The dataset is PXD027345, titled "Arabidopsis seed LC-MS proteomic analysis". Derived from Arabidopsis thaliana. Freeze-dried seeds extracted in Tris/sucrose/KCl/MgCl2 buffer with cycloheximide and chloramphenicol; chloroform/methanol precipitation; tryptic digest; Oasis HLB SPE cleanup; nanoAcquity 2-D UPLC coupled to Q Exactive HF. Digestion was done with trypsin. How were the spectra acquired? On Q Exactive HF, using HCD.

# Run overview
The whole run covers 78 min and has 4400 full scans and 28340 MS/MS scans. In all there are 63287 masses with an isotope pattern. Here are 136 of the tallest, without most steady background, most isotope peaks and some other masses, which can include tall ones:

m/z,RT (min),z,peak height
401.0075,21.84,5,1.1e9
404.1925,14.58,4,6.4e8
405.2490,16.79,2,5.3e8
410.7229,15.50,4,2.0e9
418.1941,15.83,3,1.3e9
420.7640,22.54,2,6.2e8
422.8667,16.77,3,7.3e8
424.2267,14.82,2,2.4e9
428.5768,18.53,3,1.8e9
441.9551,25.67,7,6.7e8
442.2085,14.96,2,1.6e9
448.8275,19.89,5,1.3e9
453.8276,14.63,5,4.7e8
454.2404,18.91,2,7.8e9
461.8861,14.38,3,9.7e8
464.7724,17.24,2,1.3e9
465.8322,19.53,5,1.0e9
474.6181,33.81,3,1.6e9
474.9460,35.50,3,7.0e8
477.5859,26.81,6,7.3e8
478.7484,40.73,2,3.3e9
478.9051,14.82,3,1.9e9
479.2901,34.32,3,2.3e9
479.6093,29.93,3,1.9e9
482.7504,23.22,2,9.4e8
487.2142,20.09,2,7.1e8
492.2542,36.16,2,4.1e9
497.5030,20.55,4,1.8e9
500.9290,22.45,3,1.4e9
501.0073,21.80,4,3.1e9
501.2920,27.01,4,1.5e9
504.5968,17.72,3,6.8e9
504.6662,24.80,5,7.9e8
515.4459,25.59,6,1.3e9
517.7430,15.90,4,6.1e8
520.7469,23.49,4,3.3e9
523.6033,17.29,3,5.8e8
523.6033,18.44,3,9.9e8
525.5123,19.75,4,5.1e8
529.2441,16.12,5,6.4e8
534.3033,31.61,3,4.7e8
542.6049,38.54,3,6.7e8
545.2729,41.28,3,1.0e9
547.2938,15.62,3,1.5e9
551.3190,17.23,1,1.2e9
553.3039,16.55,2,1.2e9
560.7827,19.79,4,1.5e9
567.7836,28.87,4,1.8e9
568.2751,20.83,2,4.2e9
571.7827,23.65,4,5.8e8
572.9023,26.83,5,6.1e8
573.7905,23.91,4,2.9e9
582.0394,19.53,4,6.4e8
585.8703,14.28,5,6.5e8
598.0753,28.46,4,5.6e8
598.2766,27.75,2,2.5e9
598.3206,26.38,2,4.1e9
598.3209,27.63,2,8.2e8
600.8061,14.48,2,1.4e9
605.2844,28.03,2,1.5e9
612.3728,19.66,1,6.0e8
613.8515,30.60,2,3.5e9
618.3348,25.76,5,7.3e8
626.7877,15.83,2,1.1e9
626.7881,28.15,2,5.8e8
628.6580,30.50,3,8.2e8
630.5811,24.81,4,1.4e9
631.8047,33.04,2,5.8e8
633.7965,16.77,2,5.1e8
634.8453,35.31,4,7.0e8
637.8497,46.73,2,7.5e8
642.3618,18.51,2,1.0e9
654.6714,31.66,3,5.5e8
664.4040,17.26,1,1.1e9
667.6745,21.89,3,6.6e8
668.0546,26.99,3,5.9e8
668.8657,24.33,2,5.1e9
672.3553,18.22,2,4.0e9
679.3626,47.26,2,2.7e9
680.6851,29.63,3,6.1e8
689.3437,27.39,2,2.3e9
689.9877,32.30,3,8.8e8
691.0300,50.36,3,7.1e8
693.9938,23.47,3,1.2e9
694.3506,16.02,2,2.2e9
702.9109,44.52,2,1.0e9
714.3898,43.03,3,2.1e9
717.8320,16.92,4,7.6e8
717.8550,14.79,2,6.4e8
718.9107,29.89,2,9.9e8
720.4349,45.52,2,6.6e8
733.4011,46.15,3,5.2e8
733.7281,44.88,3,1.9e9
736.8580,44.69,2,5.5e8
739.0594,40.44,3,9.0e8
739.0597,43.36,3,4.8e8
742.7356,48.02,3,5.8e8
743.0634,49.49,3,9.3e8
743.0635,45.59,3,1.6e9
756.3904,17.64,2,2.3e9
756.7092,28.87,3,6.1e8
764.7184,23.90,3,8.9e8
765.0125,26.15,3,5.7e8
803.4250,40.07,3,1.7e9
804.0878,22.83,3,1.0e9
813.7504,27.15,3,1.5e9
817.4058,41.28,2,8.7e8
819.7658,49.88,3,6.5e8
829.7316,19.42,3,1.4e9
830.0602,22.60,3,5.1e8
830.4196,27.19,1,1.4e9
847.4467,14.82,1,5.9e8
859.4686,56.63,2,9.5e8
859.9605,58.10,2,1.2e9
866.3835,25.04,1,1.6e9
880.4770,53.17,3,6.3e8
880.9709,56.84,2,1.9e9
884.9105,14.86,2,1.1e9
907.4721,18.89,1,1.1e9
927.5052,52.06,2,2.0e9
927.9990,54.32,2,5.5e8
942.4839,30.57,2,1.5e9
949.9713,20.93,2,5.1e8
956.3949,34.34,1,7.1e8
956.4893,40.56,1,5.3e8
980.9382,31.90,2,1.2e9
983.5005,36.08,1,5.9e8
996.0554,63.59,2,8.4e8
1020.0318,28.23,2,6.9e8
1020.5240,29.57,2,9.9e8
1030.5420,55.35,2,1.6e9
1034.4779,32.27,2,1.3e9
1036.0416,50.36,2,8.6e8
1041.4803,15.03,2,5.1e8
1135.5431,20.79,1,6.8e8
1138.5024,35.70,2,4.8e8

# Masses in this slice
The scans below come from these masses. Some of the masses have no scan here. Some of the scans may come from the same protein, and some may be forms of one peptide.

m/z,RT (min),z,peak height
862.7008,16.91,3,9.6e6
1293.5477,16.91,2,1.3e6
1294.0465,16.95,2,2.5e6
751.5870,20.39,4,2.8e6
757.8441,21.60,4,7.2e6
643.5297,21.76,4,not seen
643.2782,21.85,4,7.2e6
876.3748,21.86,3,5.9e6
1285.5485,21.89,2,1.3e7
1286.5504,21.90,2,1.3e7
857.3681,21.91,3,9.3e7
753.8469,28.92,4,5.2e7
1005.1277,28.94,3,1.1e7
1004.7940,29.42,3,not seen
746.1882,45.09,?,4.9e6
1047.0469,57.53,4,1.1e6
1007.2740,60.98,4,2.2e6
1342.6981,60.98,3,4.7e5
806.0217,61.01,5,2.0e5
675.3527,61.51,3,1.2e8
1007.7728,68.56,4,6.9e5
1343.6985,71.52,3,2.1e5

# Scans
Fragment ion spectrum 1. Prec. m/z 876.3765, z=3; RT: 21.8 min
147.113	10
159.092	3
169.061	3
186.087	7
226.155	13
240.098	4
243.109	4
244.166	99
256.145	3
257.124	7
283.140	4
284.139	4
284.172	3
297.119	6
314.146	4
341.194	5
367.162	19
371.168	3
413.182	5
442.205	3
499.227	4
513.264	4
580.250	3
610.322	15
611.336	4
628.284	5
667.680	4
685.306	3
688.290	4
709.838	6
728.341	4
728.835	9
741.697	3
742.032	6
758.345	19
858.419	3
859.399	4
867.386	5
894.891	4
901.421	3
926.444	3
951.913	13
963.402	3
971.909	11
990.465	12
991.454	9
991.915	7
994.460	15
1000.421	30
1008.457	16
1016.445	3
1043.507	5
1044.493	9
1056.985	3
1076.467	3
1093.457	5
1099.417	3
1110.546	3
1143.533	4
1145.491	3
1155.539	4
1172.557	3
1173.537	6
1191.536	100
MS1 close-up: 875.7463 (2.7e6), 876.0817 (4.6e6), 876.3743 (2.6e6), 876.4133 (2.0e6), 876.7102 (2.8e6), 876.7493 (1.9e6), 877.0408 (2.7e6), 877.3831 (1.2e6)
Fragment annotation:
y1: 147.11
y2: 341.19
y7: 901.42
y8: 1016.45
y9: 1145.49
y17++: 1000.42
y18++: 1093.46
b2: 186.09
b3: 314.15
b4: 442.21
b5: 628.28
y17-NH3++: 991.92
b2-NH3: 169.06
b3-NH3: 297.12
imm W: 159.09
Match: GQQQWPGQGQEEEEDMSENVH[Carbamidomethyl]K 0.30
Source protein: Vicilin-like seed storage protein At3g22640 (PAP85, Q9LUJ7), if the peptide is right

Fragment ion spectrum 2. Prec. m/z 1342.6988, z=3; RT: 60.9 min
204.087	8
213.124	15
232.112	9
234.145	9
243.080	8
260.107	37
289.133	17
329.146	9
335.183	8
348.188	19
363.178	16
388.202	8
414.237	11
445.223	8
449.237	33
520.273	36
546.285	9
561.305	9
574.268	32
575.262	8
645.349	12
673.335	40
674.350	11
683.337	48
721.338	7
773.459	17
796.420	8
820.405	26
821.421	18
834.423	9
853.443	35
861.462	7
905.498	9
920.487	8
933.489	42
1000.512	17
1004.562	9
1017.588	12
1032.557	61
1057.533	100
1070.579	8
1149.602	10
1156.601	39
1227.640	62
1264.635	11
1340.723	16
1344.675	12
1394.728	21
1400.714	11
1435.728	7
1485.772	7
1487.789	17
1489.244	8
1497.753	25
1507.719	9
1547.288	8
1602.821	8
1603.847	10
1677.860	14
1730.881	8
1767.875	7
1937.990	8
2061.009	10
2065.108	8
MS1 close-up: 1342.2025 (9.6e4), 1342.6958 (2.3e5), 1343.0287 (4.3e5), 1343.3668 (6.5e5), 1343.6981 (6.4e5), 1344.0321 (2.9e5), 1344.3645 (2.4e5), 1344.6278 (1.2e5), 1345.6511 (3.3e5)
Fragment annotation:
y2: 234.15
y3: 348.19
y4: 449.24
y5: 520.27
y6: 683.34
y7: 796.42
y8: 853.44
y9: 1000.51
y10: 1057.53
y11: 1156.60
y12: 1227.64
y13: 1340.72
y14: 1487.79
y15: 1602.82
y16: 1730.88
y19: 2061.01
y28++: 1497.75
y29++: 1547.29
b2: 260.11
b3: 388.20
b4: 445.22
b5: 574.27
b6: 673.34
b7: 820.41
b8: 933.49
b9: 1032.56
b13: 1394.73
b26++: 1435.73
y28-NH3++: 1489.24
a2: 232.11
a8: 905.50
a9: 1004.56
int C[Carbamidomethyl]K: 289.13
int PAGH: 363.18
int KGEV: 414.24
Match: VC[Carbamidomethyl]KGEVFIVPAGHPFTILSQDQDFIAVGFGIYATNSK 0.99
Source protein: Vicilin-like seed storage protein At3g22640 (PAP85, Q9LUJ7)

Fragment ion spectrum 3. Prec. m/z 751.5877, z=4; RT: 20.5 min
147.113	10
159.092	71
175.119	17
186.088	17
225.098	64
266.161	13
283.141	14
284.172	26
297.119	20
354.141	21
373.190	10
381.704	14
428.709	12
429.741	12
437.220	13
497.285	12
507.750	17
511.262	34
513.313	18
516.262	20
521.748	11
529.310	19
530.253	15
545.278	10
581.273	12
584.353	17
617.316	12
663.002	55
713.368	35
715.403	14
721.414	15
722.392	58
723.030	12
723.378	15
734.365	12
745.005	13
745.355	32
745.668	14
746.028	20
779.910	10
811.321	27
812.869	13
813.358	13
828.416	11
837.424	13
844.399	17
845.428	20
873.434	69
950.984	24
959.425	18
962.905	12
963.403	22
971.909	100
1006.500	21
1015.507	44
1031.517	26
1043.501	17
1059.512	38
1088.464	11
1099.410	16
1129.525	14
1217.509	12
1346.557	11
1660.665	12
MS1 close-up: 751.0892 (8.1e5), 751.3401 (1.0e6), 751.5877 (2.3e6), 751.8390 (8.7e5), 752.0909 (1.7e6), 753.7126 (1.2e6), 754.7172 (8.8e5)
Fragment annotation:
y1: 147.11
y2: 284.17
y4: 497.29
y7: 844.40
y8: 959.43
y9: 1088.46
y10: 1217.51
y11: 1346.56
y14: 1660.67
y17++: 971.91
b5: 617.32
b6++: 373.19
b7: 873.43
b7++: 437.22
b8: 1059.51
y2-H2O: 266.16
y17-H2O++: 962.91
y17-NH3++: 963.40
b7-NH3++: 428.71
b8-NH3++: 521.75
a8: 1031.52
int PGQ: 283.14
imm W: 159.09
Match: FQRGQQQWPGQGQEEEEDMSENVHK via the M+2 peak 0.99
Source protein: Vicilin-like seed storage protein At3g22640 (PAP85, Q9LUJ7)

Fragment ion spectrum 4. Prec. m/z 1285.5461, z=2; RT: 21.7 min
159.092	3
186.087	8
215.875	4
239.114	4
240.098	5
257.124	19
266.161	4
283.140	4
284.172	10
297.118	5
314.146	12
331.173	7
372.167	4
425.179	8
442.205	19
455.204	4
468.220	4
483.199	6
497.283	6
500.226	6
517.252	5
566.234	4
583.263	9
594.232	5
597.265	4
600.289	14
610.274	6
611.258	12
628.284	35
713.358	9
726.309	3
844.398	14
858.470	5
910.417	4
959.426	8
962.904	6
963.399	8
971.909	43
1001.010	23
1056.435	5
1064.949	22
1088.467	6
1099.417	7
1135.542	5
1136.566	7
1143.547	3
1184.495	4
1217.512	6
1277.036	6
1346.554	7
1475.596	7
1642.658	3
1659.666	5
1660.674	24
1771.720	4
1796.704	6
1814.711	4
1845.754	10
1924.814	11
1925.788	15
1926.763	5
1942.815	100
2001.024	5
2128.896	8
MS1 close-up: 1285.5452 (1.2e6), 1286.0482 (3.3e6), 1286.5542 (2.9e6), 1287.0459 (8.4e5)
Fragment annotation:
y2: 284.17
y4: 497.28
y6: 713.36
y7: 844.40
y8: 959.43
y9: 1088.47
y10: 1217.51
y11: 1346.55
y12: 1475.60
y14: 1660.67
y16: 1845.75
y17: 1942.82
y17++: 971.91
y18: 2128.90
y18++: 1064.95
b2: 186.09
b3: 314.15
b4: 442.21
b5: 628.28
b8: 910.42
y2-H2O: 266.16
y14-H2O: 1642.66
y15-NH3: 1771.72
y17-H2O: 1924.81
y17-NH3: 1925.79
y17-H2O++: 962.90
y17-NH3++: 963.40
y18-NH3++: 1056.44
y20-NH3++: 1184.50
b3-NH3: 297.12
b4-NH3: 425.18
b5-H2O: 610.27
b5-NH3: 611.26
b17-H2O: 1926.76
a5: 600.29
precursor-NH3++: 1277.04
int QQ: 257.12
int PGQ: 283.14
int PGQGQ: 468.22
int PGQGQE: 597.27
imm W: 159.09
Match: GQQQWPGQGQEEEEDMSENVHK 0.99
Source protein: Vicilin-like seed storage protein At3g22640 (PAP85, Q9LUJ7)

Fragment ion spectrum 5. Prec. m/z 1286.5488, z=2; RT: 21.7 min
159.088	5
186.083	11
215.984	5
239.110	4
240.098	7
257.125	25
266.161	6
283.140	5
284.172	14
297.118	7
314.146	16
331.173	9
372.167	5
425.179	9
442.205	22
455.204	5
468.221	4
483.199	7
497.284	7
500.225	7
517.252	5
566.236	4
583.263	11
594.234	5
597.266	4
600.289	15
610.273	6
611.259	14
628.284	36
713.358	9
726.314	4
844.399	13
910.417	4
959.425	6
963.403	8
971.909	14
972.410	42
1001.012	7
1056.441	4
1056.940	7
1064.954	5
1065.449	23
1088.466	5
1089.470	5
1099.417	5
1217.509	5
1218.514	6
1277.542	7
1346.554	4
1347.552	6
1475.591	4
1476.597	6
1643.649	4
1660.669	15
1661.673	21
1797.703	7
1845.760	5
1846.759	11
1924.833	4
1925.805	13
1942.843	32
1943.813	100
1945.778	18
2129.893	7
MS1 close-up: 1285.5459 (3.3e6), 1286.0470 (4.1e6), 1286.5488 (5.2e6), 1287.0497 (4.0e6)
Fragment annotation:
y2: 284.17
y4: 497.28
y6: 713.36
y7: 844.40
y8: 959.43
y9: 1088.47
y10: 1217.51
y11: 1346.55
y12: 1475.59
y14: 1661.67
y16: 1846.76
y17++: 972.41
y18: 2129.89
y18++: 1065.45
b3: 314.15
b4: 442.21
b5: 628.28
b8: 910.42
y2-H2O: 266.16
y14-H2O: 1643.65
y17-H2O++: 963.40
y18-H2O++: 1056.44
b3-NH3: 297.12
b4-NH3: 425.18
b5-H2O: 610.27
b5-NH3: 611.26
a5: 600.29
int QQ: 257.13
int PGQ: 283.14
y18-H2O++ isotope: 1056.94
y9 isotope: 1089.47
y10 isotope: 1218.51
y11 isotope: 1347.55
y12 isotope: 1476.60
Match: GQQQWPGQGQ[Deamidated]EEEEDMSENVHK via the M+1 peak 0.40; or GQQQWPGQ[Deamidated]GQEEEEDMSENVHK via the M+1 peak 0.30; or GQQQWPGQGQEEEEDMSENVHK via the M+2 peak 0.15
The 1 Da shift has two readings: isotope or deamidation.
Source protein: Vicilin-like seed storage protein At3g22640 (PAP85, Q9LUJ7)

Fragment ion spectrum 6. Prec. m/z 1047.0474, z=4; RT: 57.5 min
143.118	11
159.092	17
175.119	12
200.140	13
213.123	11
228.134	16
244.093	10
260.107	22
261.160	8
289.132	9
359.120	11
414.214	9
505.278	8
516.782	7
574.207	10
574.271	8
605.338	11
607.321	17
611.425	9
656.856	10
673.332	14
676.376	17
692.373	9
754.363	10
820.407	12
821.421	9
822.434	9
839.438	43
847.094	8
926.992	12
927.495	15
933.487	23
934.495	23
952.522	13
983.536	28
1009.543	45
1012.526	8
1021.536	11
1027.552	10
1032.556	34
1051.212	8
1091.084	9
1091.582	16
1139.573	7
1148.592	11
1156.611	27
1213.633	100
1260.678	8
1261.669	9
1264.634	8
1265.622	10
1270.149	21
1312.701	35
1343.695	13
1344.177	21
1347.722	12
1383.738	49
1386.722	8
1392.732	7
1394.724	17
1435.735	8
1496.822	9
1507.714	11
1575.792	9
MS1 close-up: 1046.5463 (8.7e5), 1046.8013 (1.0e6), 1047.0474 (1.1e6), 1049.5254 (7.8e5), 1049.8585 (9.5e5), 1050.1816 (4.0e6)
Fragment annotation:
y1: 175.12
y5: 605.34
y6: 676.38
y7: 839.44
y8: 952.52
y9: 1009.54
y9++: 505.28
y10: 1156.61
y11: 1213.63
y11++: 607.32
y12: 1312.70
y12++: 656.86
y13: 1383.74
y13++: 692.37
y14: 1496.82
y29++: 1575.79
b2: 260.11
b5: 574.27
b6: 673.33
b7: 820.41
b8: 933.49
b9: 1032.56
b9++: 516.78
b13: 1394.72
b17++: 926.99
b18++: 983.54
b20++: 1091.08
b21++: 1148.59
b23++: 1270.15
b23+++: 847.09
b26++: 1435.74
y7-H2O: 821.42
int AVG: 228.13
int QD: 244.09
int FI: 261.16
int C[Carbamidomethyl]K: 289.13
int DQD: 359.12
b17++ isotope: 927.50
b8 isotope: 934.50
b20++ isotope: 1091.58
Match: VC[Carbamidomethyl]KGEVFIVPAGHPFTILSQDQDFIAVGFGIYATNSKR via the M+3 peak 0.98
Source protein: Vicilin-like seed storage protein At3g22640 (PAP85, Q9LUJ7)

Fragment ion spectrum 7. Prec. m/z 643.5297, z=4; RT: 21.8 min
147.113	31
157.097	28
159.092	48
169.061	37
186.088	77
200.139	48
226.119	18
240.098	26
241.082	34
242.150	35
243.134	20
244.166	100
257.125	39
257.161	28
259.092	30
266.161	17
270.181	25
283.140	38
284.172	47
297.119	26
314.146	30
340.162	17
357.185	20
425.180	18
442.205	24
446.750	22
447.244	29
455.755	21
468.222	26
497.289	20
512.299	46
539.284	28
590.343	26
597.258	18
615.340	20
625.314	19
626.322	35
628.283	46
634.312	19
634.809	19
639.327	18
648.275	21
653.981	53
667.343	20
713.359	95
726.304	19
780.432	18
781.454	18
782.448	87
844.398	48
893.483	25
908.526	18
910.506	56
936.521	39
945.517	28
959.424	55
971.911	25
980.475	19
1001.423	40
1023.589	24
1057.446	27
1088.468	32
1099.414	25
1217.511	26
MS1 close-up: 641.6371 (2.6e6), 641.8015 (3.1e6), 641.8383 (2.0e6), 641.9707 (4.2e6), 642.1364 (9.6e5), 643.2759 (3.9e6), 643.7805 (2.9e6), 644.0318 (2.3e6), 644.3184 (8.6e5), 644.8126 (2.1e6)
Fragment annotation:
y1: 147.11
y2: 284.17
y5: 626.32
y6: 713.36
y6++: 357.19
y7: 844.40
y8: 959.42
y9: 1088.47
y10: 1217.51
y17++: 971.91
y17+++: 648.28
b2: 186.09
b3: 314.15
b4: 442.21
b5: 628.28
y2-H2O: 266.16
b2-NH3: 169.06
b3-NH3: 297.12
b4-NH3: 425.18
int PGQ: 283.14
int PGQG: 340.16
int PGQGQ: 468.22
imm W: 159.09
Match: GQQQWPGQGQEEEEDMSENVHK via the M+1 peak 0.99
Source protein: Vicilin-like seed storage protein At3g22640 (PAP85, Q9LUJ7)

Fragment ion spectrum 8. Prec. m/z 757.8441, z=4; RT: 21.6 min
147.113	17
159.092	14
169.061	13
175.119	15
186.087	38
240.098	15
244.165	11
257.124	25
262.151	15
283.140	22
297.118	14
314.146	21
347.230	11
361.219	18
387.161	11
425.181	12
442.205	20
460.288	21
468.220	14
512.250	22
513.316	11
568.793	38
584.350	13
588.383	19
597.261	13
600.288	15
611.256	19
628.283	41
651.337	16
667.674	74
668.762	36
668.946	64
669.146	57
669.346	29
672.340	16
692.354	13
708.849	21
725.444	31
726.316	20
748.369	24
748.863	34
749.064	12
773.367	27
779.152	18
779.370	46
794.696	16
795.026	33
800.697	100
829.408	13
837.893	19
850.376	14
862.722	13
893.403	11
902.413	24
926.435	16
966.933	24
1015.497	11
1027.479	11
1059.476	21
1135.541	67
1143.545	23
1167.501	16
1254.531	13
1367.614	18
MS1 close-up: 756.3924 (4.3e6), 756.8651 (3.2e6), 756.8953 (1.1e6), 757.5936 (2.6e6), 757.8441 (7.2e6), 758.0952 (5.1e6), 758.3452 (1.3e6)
Fragment annotation:
y1: 175.12
y2: 262.15
y3: 361.22
y4: 460.29
y5: 588.38
y6: 725.44
y11++: 651.34
y12++: 708.85
y13++: 773.37
y14++: 837.89
y15++: 902.41
y16++: 966.93
y18++: 1059.48
y21+++: 800.70
y22+++: 862.72
b2: 186.09
b3: 314.15
b4: 442.21
b5: 628.28
y18-CH4SO++: 1027.48
b2-NH3: 169.06
b3-NH3: 297.12
b4-NH3: 425.18
b5-NH3: 611.26
a5: 600.29
int PGQ: 283.14
int PGQGQ: 468.22
int PGQGQE: 597.26
imm W: 159.09
Match: GQQQWPGQGQEEEEDM[Oxidation]SENVHKVVSR via the M+1 peak 0.90; or GQQQWPGQ[Deamidated]GQEEEEDM[Oxidation]SENVHKVVSR 0.05
The 1 Da shift has two readings: isotope or deamidation.
Source protein: Vicilin-like seed storage protein At3g22640 (PAP85, Q9LUJ7)

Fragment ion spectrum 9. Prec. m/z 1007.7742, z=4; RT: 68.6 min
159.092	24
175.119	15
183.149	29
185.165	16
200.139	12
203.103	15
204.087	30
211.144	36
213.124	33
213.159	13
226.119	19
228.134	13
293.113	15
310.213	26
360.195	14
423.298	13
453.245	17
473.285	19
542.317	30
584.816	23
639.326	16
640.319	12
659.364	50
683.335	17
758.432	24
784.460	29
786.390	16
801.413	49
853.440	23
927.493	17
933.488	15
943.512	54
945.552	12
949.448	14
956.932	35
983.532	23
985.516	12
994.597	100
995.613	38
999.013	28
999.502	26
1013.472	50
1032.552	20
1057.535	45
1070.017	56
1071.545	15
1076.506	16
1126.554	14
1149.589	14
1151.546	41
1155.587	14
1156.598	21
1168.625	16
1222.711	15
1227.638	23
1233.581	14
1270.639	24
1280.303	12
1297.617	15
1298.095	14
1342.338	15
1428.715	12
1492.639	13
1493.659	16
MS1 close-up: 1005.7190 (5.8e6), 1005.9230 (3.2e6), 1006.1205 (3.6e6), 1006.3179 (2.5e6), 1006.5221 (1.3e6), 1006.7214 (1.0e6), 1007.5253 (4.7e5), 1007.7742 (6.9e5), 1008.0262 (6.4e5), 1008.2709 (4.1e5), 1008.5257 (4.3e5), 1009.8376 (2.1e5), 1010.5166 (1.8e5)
Fragment annotation:
y6: 683.34
y8: 853.44
y10: 1057.54
y11: 1156.60
y12: 1227.64
b8: 933.49
b9: 1032.55
b18++: 983.53
Match: VC[Carbamidomethyl]KGEVFIVPAGHPFTILSQDQDFIAVGFGIYATNSK via the M+2 peak 0.55
Source protein: Vicilin-like seed storage protein At3g22640 (PAP85, Q9LUJ7), if the peptide is right

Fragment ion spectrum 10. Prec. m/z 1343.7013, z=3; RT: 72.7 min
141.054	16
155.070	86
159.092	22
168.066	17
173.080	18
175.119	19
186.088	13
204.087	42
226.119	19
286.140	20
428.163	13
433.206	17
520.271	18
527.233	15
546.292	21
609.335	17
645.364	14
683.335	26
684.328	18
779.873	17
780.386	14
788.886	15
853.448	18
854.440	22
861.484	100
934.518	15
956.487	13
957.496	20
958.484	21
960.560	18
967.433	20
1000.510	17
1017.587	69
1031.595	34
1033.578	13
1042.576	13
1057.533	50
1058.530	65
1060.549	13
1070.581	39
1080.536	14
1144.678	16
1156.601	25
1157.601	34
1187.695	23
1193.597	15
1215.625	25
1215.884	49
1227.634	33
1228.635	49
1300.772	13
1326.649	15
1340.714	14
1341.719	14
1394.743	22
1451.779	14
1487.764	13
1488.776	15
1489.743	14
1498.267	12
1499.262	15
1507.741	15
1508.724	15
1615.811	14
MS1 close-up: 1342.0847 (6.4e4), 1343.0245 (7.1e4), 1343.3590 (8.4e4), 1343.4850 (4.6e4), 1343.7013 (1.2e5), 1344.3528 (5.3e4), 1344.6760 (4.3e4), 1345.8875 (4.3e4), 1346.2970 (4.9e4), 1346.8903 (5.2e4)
Fragment annotation:
y5: 520.27
y6: 683.34
y8: 853.45
y9: 1000.51
y10: 1057.53
y11: 1156.60
y12: 1227.63
y13: 1340.71
y14: 1487.76
b13: 1394.74
b30++: 1615.81
b3-NH3++: 186.09
y10 isotope: 1058.53
y11 isotope: 1157.60
y12 isotope: 1228.64
y13 isotope: 1341.72
y14 isotope: 1488.78
Match: VC[Carbamidomethyl]KGEVFIVPAGHPFTILSQDQDFIAVGFGIYATNSK via the M+3 peak 0.80
Source protein: Vicilin-like seed storage protein At3g22640 (PAP85, Q9LUJ7), if the peptide is right

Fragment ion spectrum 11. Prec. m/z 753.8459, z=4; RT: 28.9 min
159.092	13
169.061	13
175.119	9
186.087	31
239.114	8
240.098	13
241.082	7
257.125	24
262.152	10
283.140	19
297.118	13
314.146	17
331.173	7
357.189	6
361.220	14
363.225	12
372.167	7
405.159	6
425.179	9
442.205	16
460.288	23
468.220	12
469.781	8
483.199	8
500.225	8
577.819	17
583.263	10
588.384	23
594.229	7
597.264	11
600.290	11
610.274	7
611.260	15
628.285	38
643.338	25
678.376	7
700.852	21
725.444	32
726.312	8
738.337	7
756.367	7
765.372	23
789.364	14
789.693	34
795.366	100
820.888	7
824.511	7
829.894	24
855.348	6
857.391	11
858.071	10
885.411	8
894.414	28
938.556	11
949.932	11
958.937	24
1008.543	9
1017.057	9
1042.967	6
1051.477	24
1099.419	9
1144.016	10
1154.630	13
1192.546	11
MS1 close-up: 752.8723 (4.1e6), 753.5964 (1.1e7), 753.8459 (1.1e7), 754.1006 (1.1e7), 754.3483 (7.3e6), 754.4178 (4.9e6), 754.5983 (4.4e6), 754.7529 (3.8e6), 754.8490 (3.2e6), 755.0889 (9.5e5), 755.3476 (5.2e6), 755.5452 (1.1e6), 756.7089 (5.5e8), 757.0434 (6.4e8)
Fragment annotation:
y1: 175.12
y2: 262.15
y3: 361.22
y4: 460.29
y5: 588.38
y6: 725.44
y6++: 363.23
y7: 824.51
y8: 938.56
y8++: 469.78
y10: 1154.63
y10++: 577.82
y11++: 643.34
y12++: 700.85
y13++: 765.37
y14++: 829.89
y15++: 894.41
y16++: 958.94
y18++: 1051.48
y20++: 1144.02
y21++: 1192.55
y21+++: 795.37
y22+++: 857.39
b2: 186.09
b3: 314.15
b4: 442.21
b5: 628.29
y13-H2O++: 756.37
y14-H2O++: 820.89
y15-H2O++: 885.41
y16-H2O++: 949.93
y18-NH3++: 1042.97
b2-NH3: 169.06
b3-NH3: 297.12
b4-NH3: 425.18
b5-H2O: 610.27
b5-NH3: 611.26
a5: 600.29
int QQ: 257.13
int PGQ: 283.14
int PGQGQ: 468.22
int PGQGQE: 597.26
imm W: 159.09
Match: GQQQWPGQGQEEEEDMSENVHKVVSR via the M+1 peak 0.99
Source protein: Vicilin-like seed storage protein At3g22640 (PAP85, Q9LUJ7)

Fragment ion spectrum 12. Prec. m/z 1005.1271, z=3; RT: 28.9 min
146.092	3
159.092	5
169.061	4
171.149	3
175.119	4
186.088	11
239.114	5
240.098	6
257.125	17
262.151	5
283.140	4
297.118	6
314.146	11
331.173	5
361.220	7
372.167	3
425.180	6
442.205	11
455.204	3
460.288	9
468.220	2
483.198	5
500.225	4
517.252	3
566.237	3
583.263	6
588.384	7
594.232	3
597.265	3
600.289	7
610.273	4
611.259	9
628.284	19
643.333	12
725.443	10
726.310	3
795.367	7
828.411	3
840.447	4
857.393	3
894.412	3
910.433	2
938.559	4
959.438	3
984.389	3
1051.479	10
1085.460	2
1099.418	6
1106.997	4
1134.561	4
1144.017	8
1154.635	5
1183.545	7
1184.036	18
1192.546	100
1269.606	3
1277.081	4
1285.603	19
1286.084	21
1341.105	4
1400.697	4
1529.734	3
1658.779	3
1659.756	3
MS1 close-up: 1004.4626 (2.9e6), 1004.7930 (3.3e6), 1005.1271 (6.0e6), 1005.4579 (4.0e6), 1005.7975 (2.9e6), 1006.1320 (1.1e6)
Fragment annotation:
y1: 175.12
y2: 262.15
y3: 361.22
y4: 460.29
y5: 588.38
y6: 725.44
y8: 938.56
y10: 1154.64
y11++: 643.33
y12: 1400.70
y13: 1529.73
y14: 1658.78
y15++: 894.41
y18++: 1051.48
y20++: 1144.02
y21++: 1192.55
b2: 186.09
b3: 314.15
b4: 442.21
b5: 628.28
y19-NH3++: 1107.00
y21-H2O++: 1183.55
y21-NH3++: 1184.04
y22-NH3++: 1277.08
y23-NH3++: 1341.11
b2-NH3: 169.06
b3-NH3: 297.12
b4-NH3: 425.18
b5-H2O: 610.27
b5-NH3: 611.26
a5: 600.29
int QQ: 257.13
int PGQ: 283.14
int PGQGQ: 468.22
int PGQGQE: 597.27
imm W: 159.09
Match: GQQQWPGQGQEEEEDMSENVHKVVSR via the M+2 peak 0.99
Source protein: Vicilin-like seed storage protein At3g22640 (PAP85, Q9LUJ7)

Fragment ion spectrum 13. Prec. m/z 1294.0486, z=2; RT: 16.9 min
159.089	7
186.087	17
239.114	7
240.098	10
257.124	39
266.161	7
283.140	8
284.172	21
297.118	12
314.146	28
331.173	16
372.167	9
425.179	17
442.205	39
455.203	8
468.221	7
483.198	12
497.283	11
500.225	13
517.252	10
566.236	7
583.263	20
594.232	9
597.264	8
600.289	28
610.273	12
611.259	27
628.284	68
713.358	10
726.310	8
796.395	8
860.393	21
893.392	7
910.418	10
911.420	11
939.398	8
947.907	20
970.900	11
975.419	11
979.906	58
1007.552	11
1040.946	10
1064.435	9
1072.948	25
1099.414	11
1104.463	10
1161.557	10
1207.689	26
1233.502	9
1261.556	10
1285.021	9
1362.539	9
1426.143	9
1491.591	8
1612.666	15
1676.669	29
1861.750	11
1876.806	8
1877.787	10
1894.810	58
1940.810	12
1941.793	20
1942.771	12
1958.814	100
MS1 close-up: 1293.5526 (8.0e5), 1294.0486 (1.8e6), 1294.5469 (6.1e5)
Fragment annotation:
y2: 284.17
y4: 497.28
y6: 713.36
y7: 860.39
y8: 975.42
y9: 1104.46
y10: 1233.50
y11: 1362.54
y12: 1491.59
y14: 1676.67
y16: 1861.75
y17: 1958.81
y17++: 979.91
y18++: 1072.95
b2: 186.09
b3: 314.15
b4: 442.21
b5: 628.28
b8: 910.42
y2-H2O: 266.16
y7-CH4SO: 796.40
y8-CH4SO: 911.42
y14-CH4SO: 1612.67
y17-CH4SO: 1894.81
y17-NH3: 1941.79
y17-CH4SO++: 947.91
y17-H2O++: 970.90
y18-CH4SO++: 1040.95
y18-NH3++: 1064.44
b3-NH3: 297.12
b4-NH3: 425.18
b5-H2O: 610.27
b5-NH3: 611.26
b8-NH3: 893.39
a5: 600.29
precursor-NH3++: 1285.02
int QQ: 257.12
int PGQ: 283.14
int PGQGQ: 468.22
int PGQGQE: 597.26
imm W: 159.09
Match: GQQQWPGQGQEEEEDM[Oxidation]SENVHK via the M+1 peak 0.99
Source protein: Vicilin-like seed storage protein At3g22640 (PAP85, Q9LUJ7)

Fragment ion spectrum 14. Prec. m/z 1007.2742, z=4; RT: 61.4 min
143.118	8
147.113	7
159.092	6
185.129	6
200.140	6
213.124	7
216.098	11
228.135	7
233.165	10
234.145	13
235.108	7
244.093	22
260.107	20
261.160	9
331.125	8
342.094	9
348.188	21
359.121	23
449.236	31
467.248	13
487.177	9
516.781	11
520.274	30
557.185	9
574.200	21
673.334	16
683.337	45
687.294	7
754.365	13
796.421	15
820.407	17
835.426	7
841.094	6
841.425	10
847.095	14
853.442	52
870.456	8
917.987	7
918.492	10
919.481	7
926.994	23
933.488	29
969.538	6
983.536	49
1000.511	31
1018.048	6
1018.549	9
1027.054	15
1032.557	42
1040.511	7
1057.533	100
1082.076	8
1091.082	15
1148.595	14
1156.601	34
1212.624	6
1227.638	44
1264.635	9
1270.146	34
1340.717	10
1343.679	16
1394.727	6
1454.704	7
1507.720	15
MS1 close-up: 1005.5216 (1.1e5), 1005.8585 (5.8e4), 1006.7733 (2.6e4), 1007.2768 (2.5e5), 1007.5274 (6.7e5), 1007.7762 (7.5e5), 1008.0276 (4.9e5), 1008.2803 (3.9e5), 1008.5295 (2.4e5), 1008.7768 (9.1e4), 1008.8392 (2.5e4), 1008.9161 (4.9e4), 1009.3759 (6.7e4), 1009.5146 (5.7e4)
Same neutral mass as scan 2, at another charge and at about the same time. The peaks in common include that scan's y6, y7, y8, y9, y10, y11, y12 and y13.
Fragment annotation:
y1: 147.11
y2: 234.15
y3: 348.19
y4: 449.24
y5: 520.27
y6: 683.34
y7: 796.42
y8: 853.44
y9: 1000.51
y10: 1057.53
y11: 1156.60
y12: 1227.64
y13: 1340.72
b2: 260.11
b6: 673.33
b7: 820.41
b8: 933.49
b8++: 467.25
b9: 1032.56
b9++: 516.78
b13: 1394.73
b16++: 870.46
b17++: 926.99
b18++: 983.54
b19++: 1027.05
b20++: 1091.08
b21++: 1148.60
b22++: 1212.62
b23++: 1270.15
b23+++: 847.10
b24++: 1343.68
y8-H2O: 835.43
y10-NH3: 1040.51
b17-H2O++: 917.99
b19-H2O++: 1018.05
b20-H2O++: 1082.08
int IA: 185.13
int SQ: 216.10
int AVG: 228.14
int FI-CO: 233.17
int YA: 235.11
int QD: 244.09
int FI: 261.16
int SQD: 331.13
int DQD: 359.12
int QDQD: 487.18
b17-H2O++ isotope: 918.49
b19-H2O++ isotope: 1018.55
Match: VC[Carbamidomethyl]KGEVFIVPAGHPFTILSQDQDFIAVGFGIYATNSK 0.99
Source protein: Vicilin-like seed storage protein At3g22640 (PAP85, Q9LUJ7)

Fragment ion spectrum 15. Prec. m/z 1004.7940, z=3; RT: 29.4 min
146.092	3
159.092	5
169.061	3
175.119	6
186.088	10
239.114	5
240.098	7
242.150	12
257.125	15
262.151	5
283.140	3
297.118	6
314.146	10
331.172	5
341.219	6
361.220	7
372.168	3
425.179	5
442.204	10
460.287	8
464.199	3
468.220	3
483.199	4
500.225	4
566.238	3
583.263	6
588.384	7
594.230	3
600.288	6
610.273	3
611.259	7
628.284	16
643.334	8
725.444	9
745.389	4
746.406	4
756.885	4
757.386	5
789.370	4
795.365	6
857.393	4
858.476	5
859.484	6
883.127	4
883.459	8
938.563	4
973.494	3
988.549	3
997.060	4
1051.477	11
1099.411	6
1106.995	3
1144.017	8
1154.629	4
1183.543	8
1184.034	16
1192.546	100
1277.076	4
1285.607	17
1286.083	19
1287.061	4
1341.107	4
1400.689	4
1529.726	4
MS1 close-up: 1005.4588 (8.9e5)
Fragment annotation:
y1: 175.12
y2: 262.15
y3: 361.22
y4: 460.29
y5: 588.38
y6: 725.44
y10: 1154.63
y11++: 643.33
y12: 1400.69
y13: 1529.73
y18++: 1051.48
y20++: 1144.02
y21++: 1192.55
b2: 186.09
b3: 314.15
b4: 442.20
b5: 628.28
y19-NH3++: 1107.00
y21-H2O++: 1183.54
y21-NH3++: 1184.03
y22-NH3++: 1277.08
y23-NH3++: 1341.11
b2-NH3: 169.06
b3-NH3: 297.12
b4-NH3: 425.18
b5-H2O: 610.27
b5-NH3: 611.26
a5: 600.29
int QQ: 257.13
int PGQ: 283.14
int PGQGQ: 468.22
imm W: 159.09
Match: GQQQWPGQGQEEEEDMSENVHKVVSR via the M+1 peak 0.99
Source protein: Vicilin-like seed storage protein At3g22640 (PAP85, Q9LUJ7)

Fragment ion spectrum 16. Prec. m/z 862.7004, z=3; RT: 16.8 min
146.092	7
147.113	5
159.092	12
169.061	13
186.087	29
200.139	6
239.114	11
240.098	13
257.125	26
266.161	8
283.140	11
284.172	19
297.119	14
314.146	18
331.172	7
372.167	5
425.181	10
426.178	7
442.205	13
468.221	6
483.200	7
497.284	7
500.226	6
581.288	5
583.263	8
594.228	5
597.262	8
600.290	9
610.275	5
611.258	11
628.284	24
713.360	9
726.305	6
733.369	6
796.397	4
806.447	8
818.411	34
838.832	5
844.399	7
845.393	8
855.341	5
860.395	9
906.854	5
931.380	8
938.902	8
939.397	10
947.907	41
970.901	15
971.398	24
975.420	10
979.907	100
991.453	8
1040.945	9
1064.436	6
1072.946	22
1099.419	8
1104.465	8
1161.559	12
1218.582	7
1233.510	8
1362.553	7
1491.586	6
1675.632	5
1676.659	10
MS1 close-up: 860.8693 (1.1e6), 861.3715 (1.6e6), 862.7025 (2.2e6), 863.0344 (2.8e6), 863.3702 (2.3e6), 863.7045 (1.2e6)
Against scan 4, the neutral mass is about 16.00 Da heavier. Recurring here: that scan's b2, b3, b4, b5, y2, y4 and y6. Moved by the same mass: scan 4's y7 to 860.40, y8 to 975.42, y9 to 1104.47, y10 to 1233.51, y11 to 1362.55.
Fragment annotation:
y1: 147.11
y2: 284.17
y4: 497.28
y6: 713.36
y7: 860.40
y8: 975.42
y9: 1104.47
y10: 1233.51
y11: 1362.55
y12: 1491.59
y14: 1676.66
y14++: 838.83
y16++: 931.38
y17++: 979.91
y18++: 1072.95
b2: 186.09
b3: 314.15
b4: 442.21
b5: 628.28
y2-H2O: 266.16
y7-CH4SO: 796.40
y17-CH4SO++: 947.91
y17-H2O++: 970.90
y17-NH3++: 971.40
y18-CH4SO++: 1040.95
y18-NH3++: 1064.44
b2-NH3: 169.06
b3-NH3: 297.12
b4-NH3: 425.18
b5-H2O: 610.28
b5-NH3: 611.26
a5: 600.29
int QQ: 257.13
int PGQ: 283.14
int PGQGQ: 468.22
int PGQGQE: 597.26
imm W: 159.09
Match: GQQQWPGQGQEEEEDM[Oxidation]SENVHK 0.99
Source protein: Vicilin-like seed storage protein At3g22640 (PAP85, Q9LUJ7)

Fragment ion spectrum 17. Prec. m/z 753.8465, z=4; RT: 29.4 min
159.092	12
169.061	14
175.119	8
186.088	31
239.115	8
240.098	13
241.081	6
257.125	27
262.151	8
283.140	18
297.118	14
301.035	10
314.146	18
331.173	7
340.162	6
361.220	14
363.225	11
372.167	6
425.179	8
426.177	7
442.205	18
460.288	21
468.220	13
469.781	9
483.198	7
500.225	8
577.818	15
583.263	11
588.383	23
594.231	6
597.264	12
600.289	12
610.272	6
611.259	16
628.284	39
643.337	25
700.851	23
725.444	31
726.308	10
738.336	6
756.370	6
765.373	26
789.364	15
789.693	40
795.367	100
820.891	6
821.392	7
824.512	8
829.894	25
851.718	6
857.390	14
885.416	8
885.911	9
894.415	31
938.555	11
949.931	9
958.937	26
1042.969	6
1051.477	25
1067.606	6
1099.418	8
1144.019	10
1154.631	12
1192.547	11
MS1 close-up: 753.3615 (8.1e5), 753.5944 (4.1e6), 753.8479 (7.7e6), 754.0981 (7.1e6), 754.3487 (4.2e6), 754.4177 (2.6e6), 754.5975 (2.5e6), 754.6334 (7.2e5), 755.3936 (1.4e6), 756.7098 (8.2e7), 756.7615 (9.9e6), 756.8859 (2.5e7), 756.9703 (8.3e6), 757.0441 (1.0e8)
Fragment annotation:
y1: 175.12
y2: 262.15
y3: 361.22
y4: 460.29
y5: 588.38
y6: 725.44
y6++: 363.23
y7: 824.51
y8: 938.56
y8++: 469.78
y9: 1067.61
y10: 1154.63
y10++: 577.82
y11++: 643.34
y12++: 700.85
y13++: 765.37
y14++: 829.89
y15++: 894.42
y16++: 958.94
y18++: 1051.48
y20++: 1144.02
y21++: 1192.55
y21+++: 795.37
y22+++: 857.39
b2: 186.09
b3: 314.15
b4: 442.21
b5: 628.28
y13-H2O++: 756.37
y14-H2O++: 820.89
y15-H2O++: 885.42
y16-H2O++: 949.93
y18-NH3++: 1042.97
b2-NH3: 169.06
b3-NH3: 297.12
b4-NH3: 425.18
b5-H2O: 610.27
b5-NH3: 611.26
a5: 600.29
int QQ: 257.13
int PGQ: 283.14
int PGQG: 340.16
int PGQGQ: 468.22
int PGQGQE: 597.26
imm W: 159.09
y14-H2O++ isotope: 821.39
y15-H2O++ isotope: 885.91
Match: GQQQWPGQGQEEEEDMSENVHKVVSR via the M+1 peak 0.99
Source protein: Vicilin-like seed storage protein At3g22640 (PAP85, Q9LUJ7)

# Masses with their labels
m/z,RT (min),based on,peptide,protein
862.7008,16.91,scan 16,GQQQWPGQGQEEEEDM[Oxidation]SENVHK,PAP85
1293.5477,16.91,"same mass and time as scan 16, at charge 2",GQQQWPGQGQEEEEDM[Oxidation]SENVHK,PAP85
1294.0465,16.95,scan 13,GQQQWPGQGQEEEEDM[Oxidation]SENVHK via the M+1 peak,PAP85
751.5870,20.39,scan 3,FQRGQQQWPGQGQEEEEDMSENVHK via the M+2 peak,PAP85
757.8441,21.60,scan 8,GQQQWPGQGQEEEEDM[Oxidation]SENVHKVVSR via the M+1 peak,PAP85
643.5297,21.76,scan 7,GQQQWPGQGQEEEEDMSENVHK via the M+1 peak,PAP85
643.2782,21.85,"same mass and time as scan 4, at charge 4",GQQQWPGQGQEEEEDMSENVHK,PAP85
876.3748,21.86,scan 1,GQQQWPGQGQEEEEDMSENVH[Carbamidomethyl]K (only a guess),"PAP85, if the peptide is right"
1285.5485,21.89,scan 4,GQQQWPGQGQEEEEDMSENVHK,PAP85
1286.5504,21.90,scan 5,GQQQWPGQGQ[Deamidated]EEEEDMSENVHK via the M+1 peak (uncertain),PAP85
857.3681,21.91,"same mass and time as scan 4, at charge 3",GQQQWPGQGQEEEEDMSENVHK,PAP85
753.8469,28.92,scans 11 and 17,GQQQWPGQGQEEEEDMSENVHKVVSR via the M+1 peak,PAP85
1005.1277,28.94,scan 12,GQQQWPGQGQEEEEDMSENVHKVVSR via the M+2 peak,PAP85
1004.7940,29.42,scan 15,GQQQWPGQGQEEEEDMSENVHKVVSR via the M+1 peak,PAP85
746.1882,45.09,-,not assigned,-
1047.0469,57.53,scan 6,VC[Carbamidomethyl]KGEVFIVPAGHPFTILSQDQDFIAVGFGIYATNSKR via the M+3 peak,PAP85
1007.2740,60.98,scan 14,VC[Carbamidomethyl]KGEVFIVPAGHPFTILSQDQDFIAVGFGIYATNSK,PAP85
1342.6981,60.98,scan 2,VC[Carbamidomethyl]KGEVFIVPAGHPFTILSQDQDFIAVGFGIYATNSK,PAP85
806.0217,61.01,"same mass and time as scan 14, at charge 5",VC[Carbamidomethyl]KGEVFIVPAGHPFTILSQDQDFIAVGFGIYATNSK,PAP85
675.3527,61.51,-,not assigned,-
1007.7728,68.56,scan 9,VC[Carbamidomethyl]KGEVFIVPAGHPFTILSQDQDFIAVGFGIYATNSK via the M+2 peak (uncertain),"PAP85, if the peptide is right"
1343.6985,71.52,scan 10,VC[Carbamidomethyl]KGEVFIVPAGHPFTILSQDQDFIAVGFGIYATNSK via the M+3 peak (uncertain),"PAP85, if the peptide is right"

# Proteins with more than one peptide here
- Scans 2, 3, 4, 5, 6, 7, 8, 11, 12, 13, 14, 15, 16 and 17: 5 peptides of Vicilin-like seed storage protein At3g22640 (PAP85, Q9LUJ7). These scans cover residues 352-418 of its 486 residues. Scans 1, 9 and 10 may belong here too.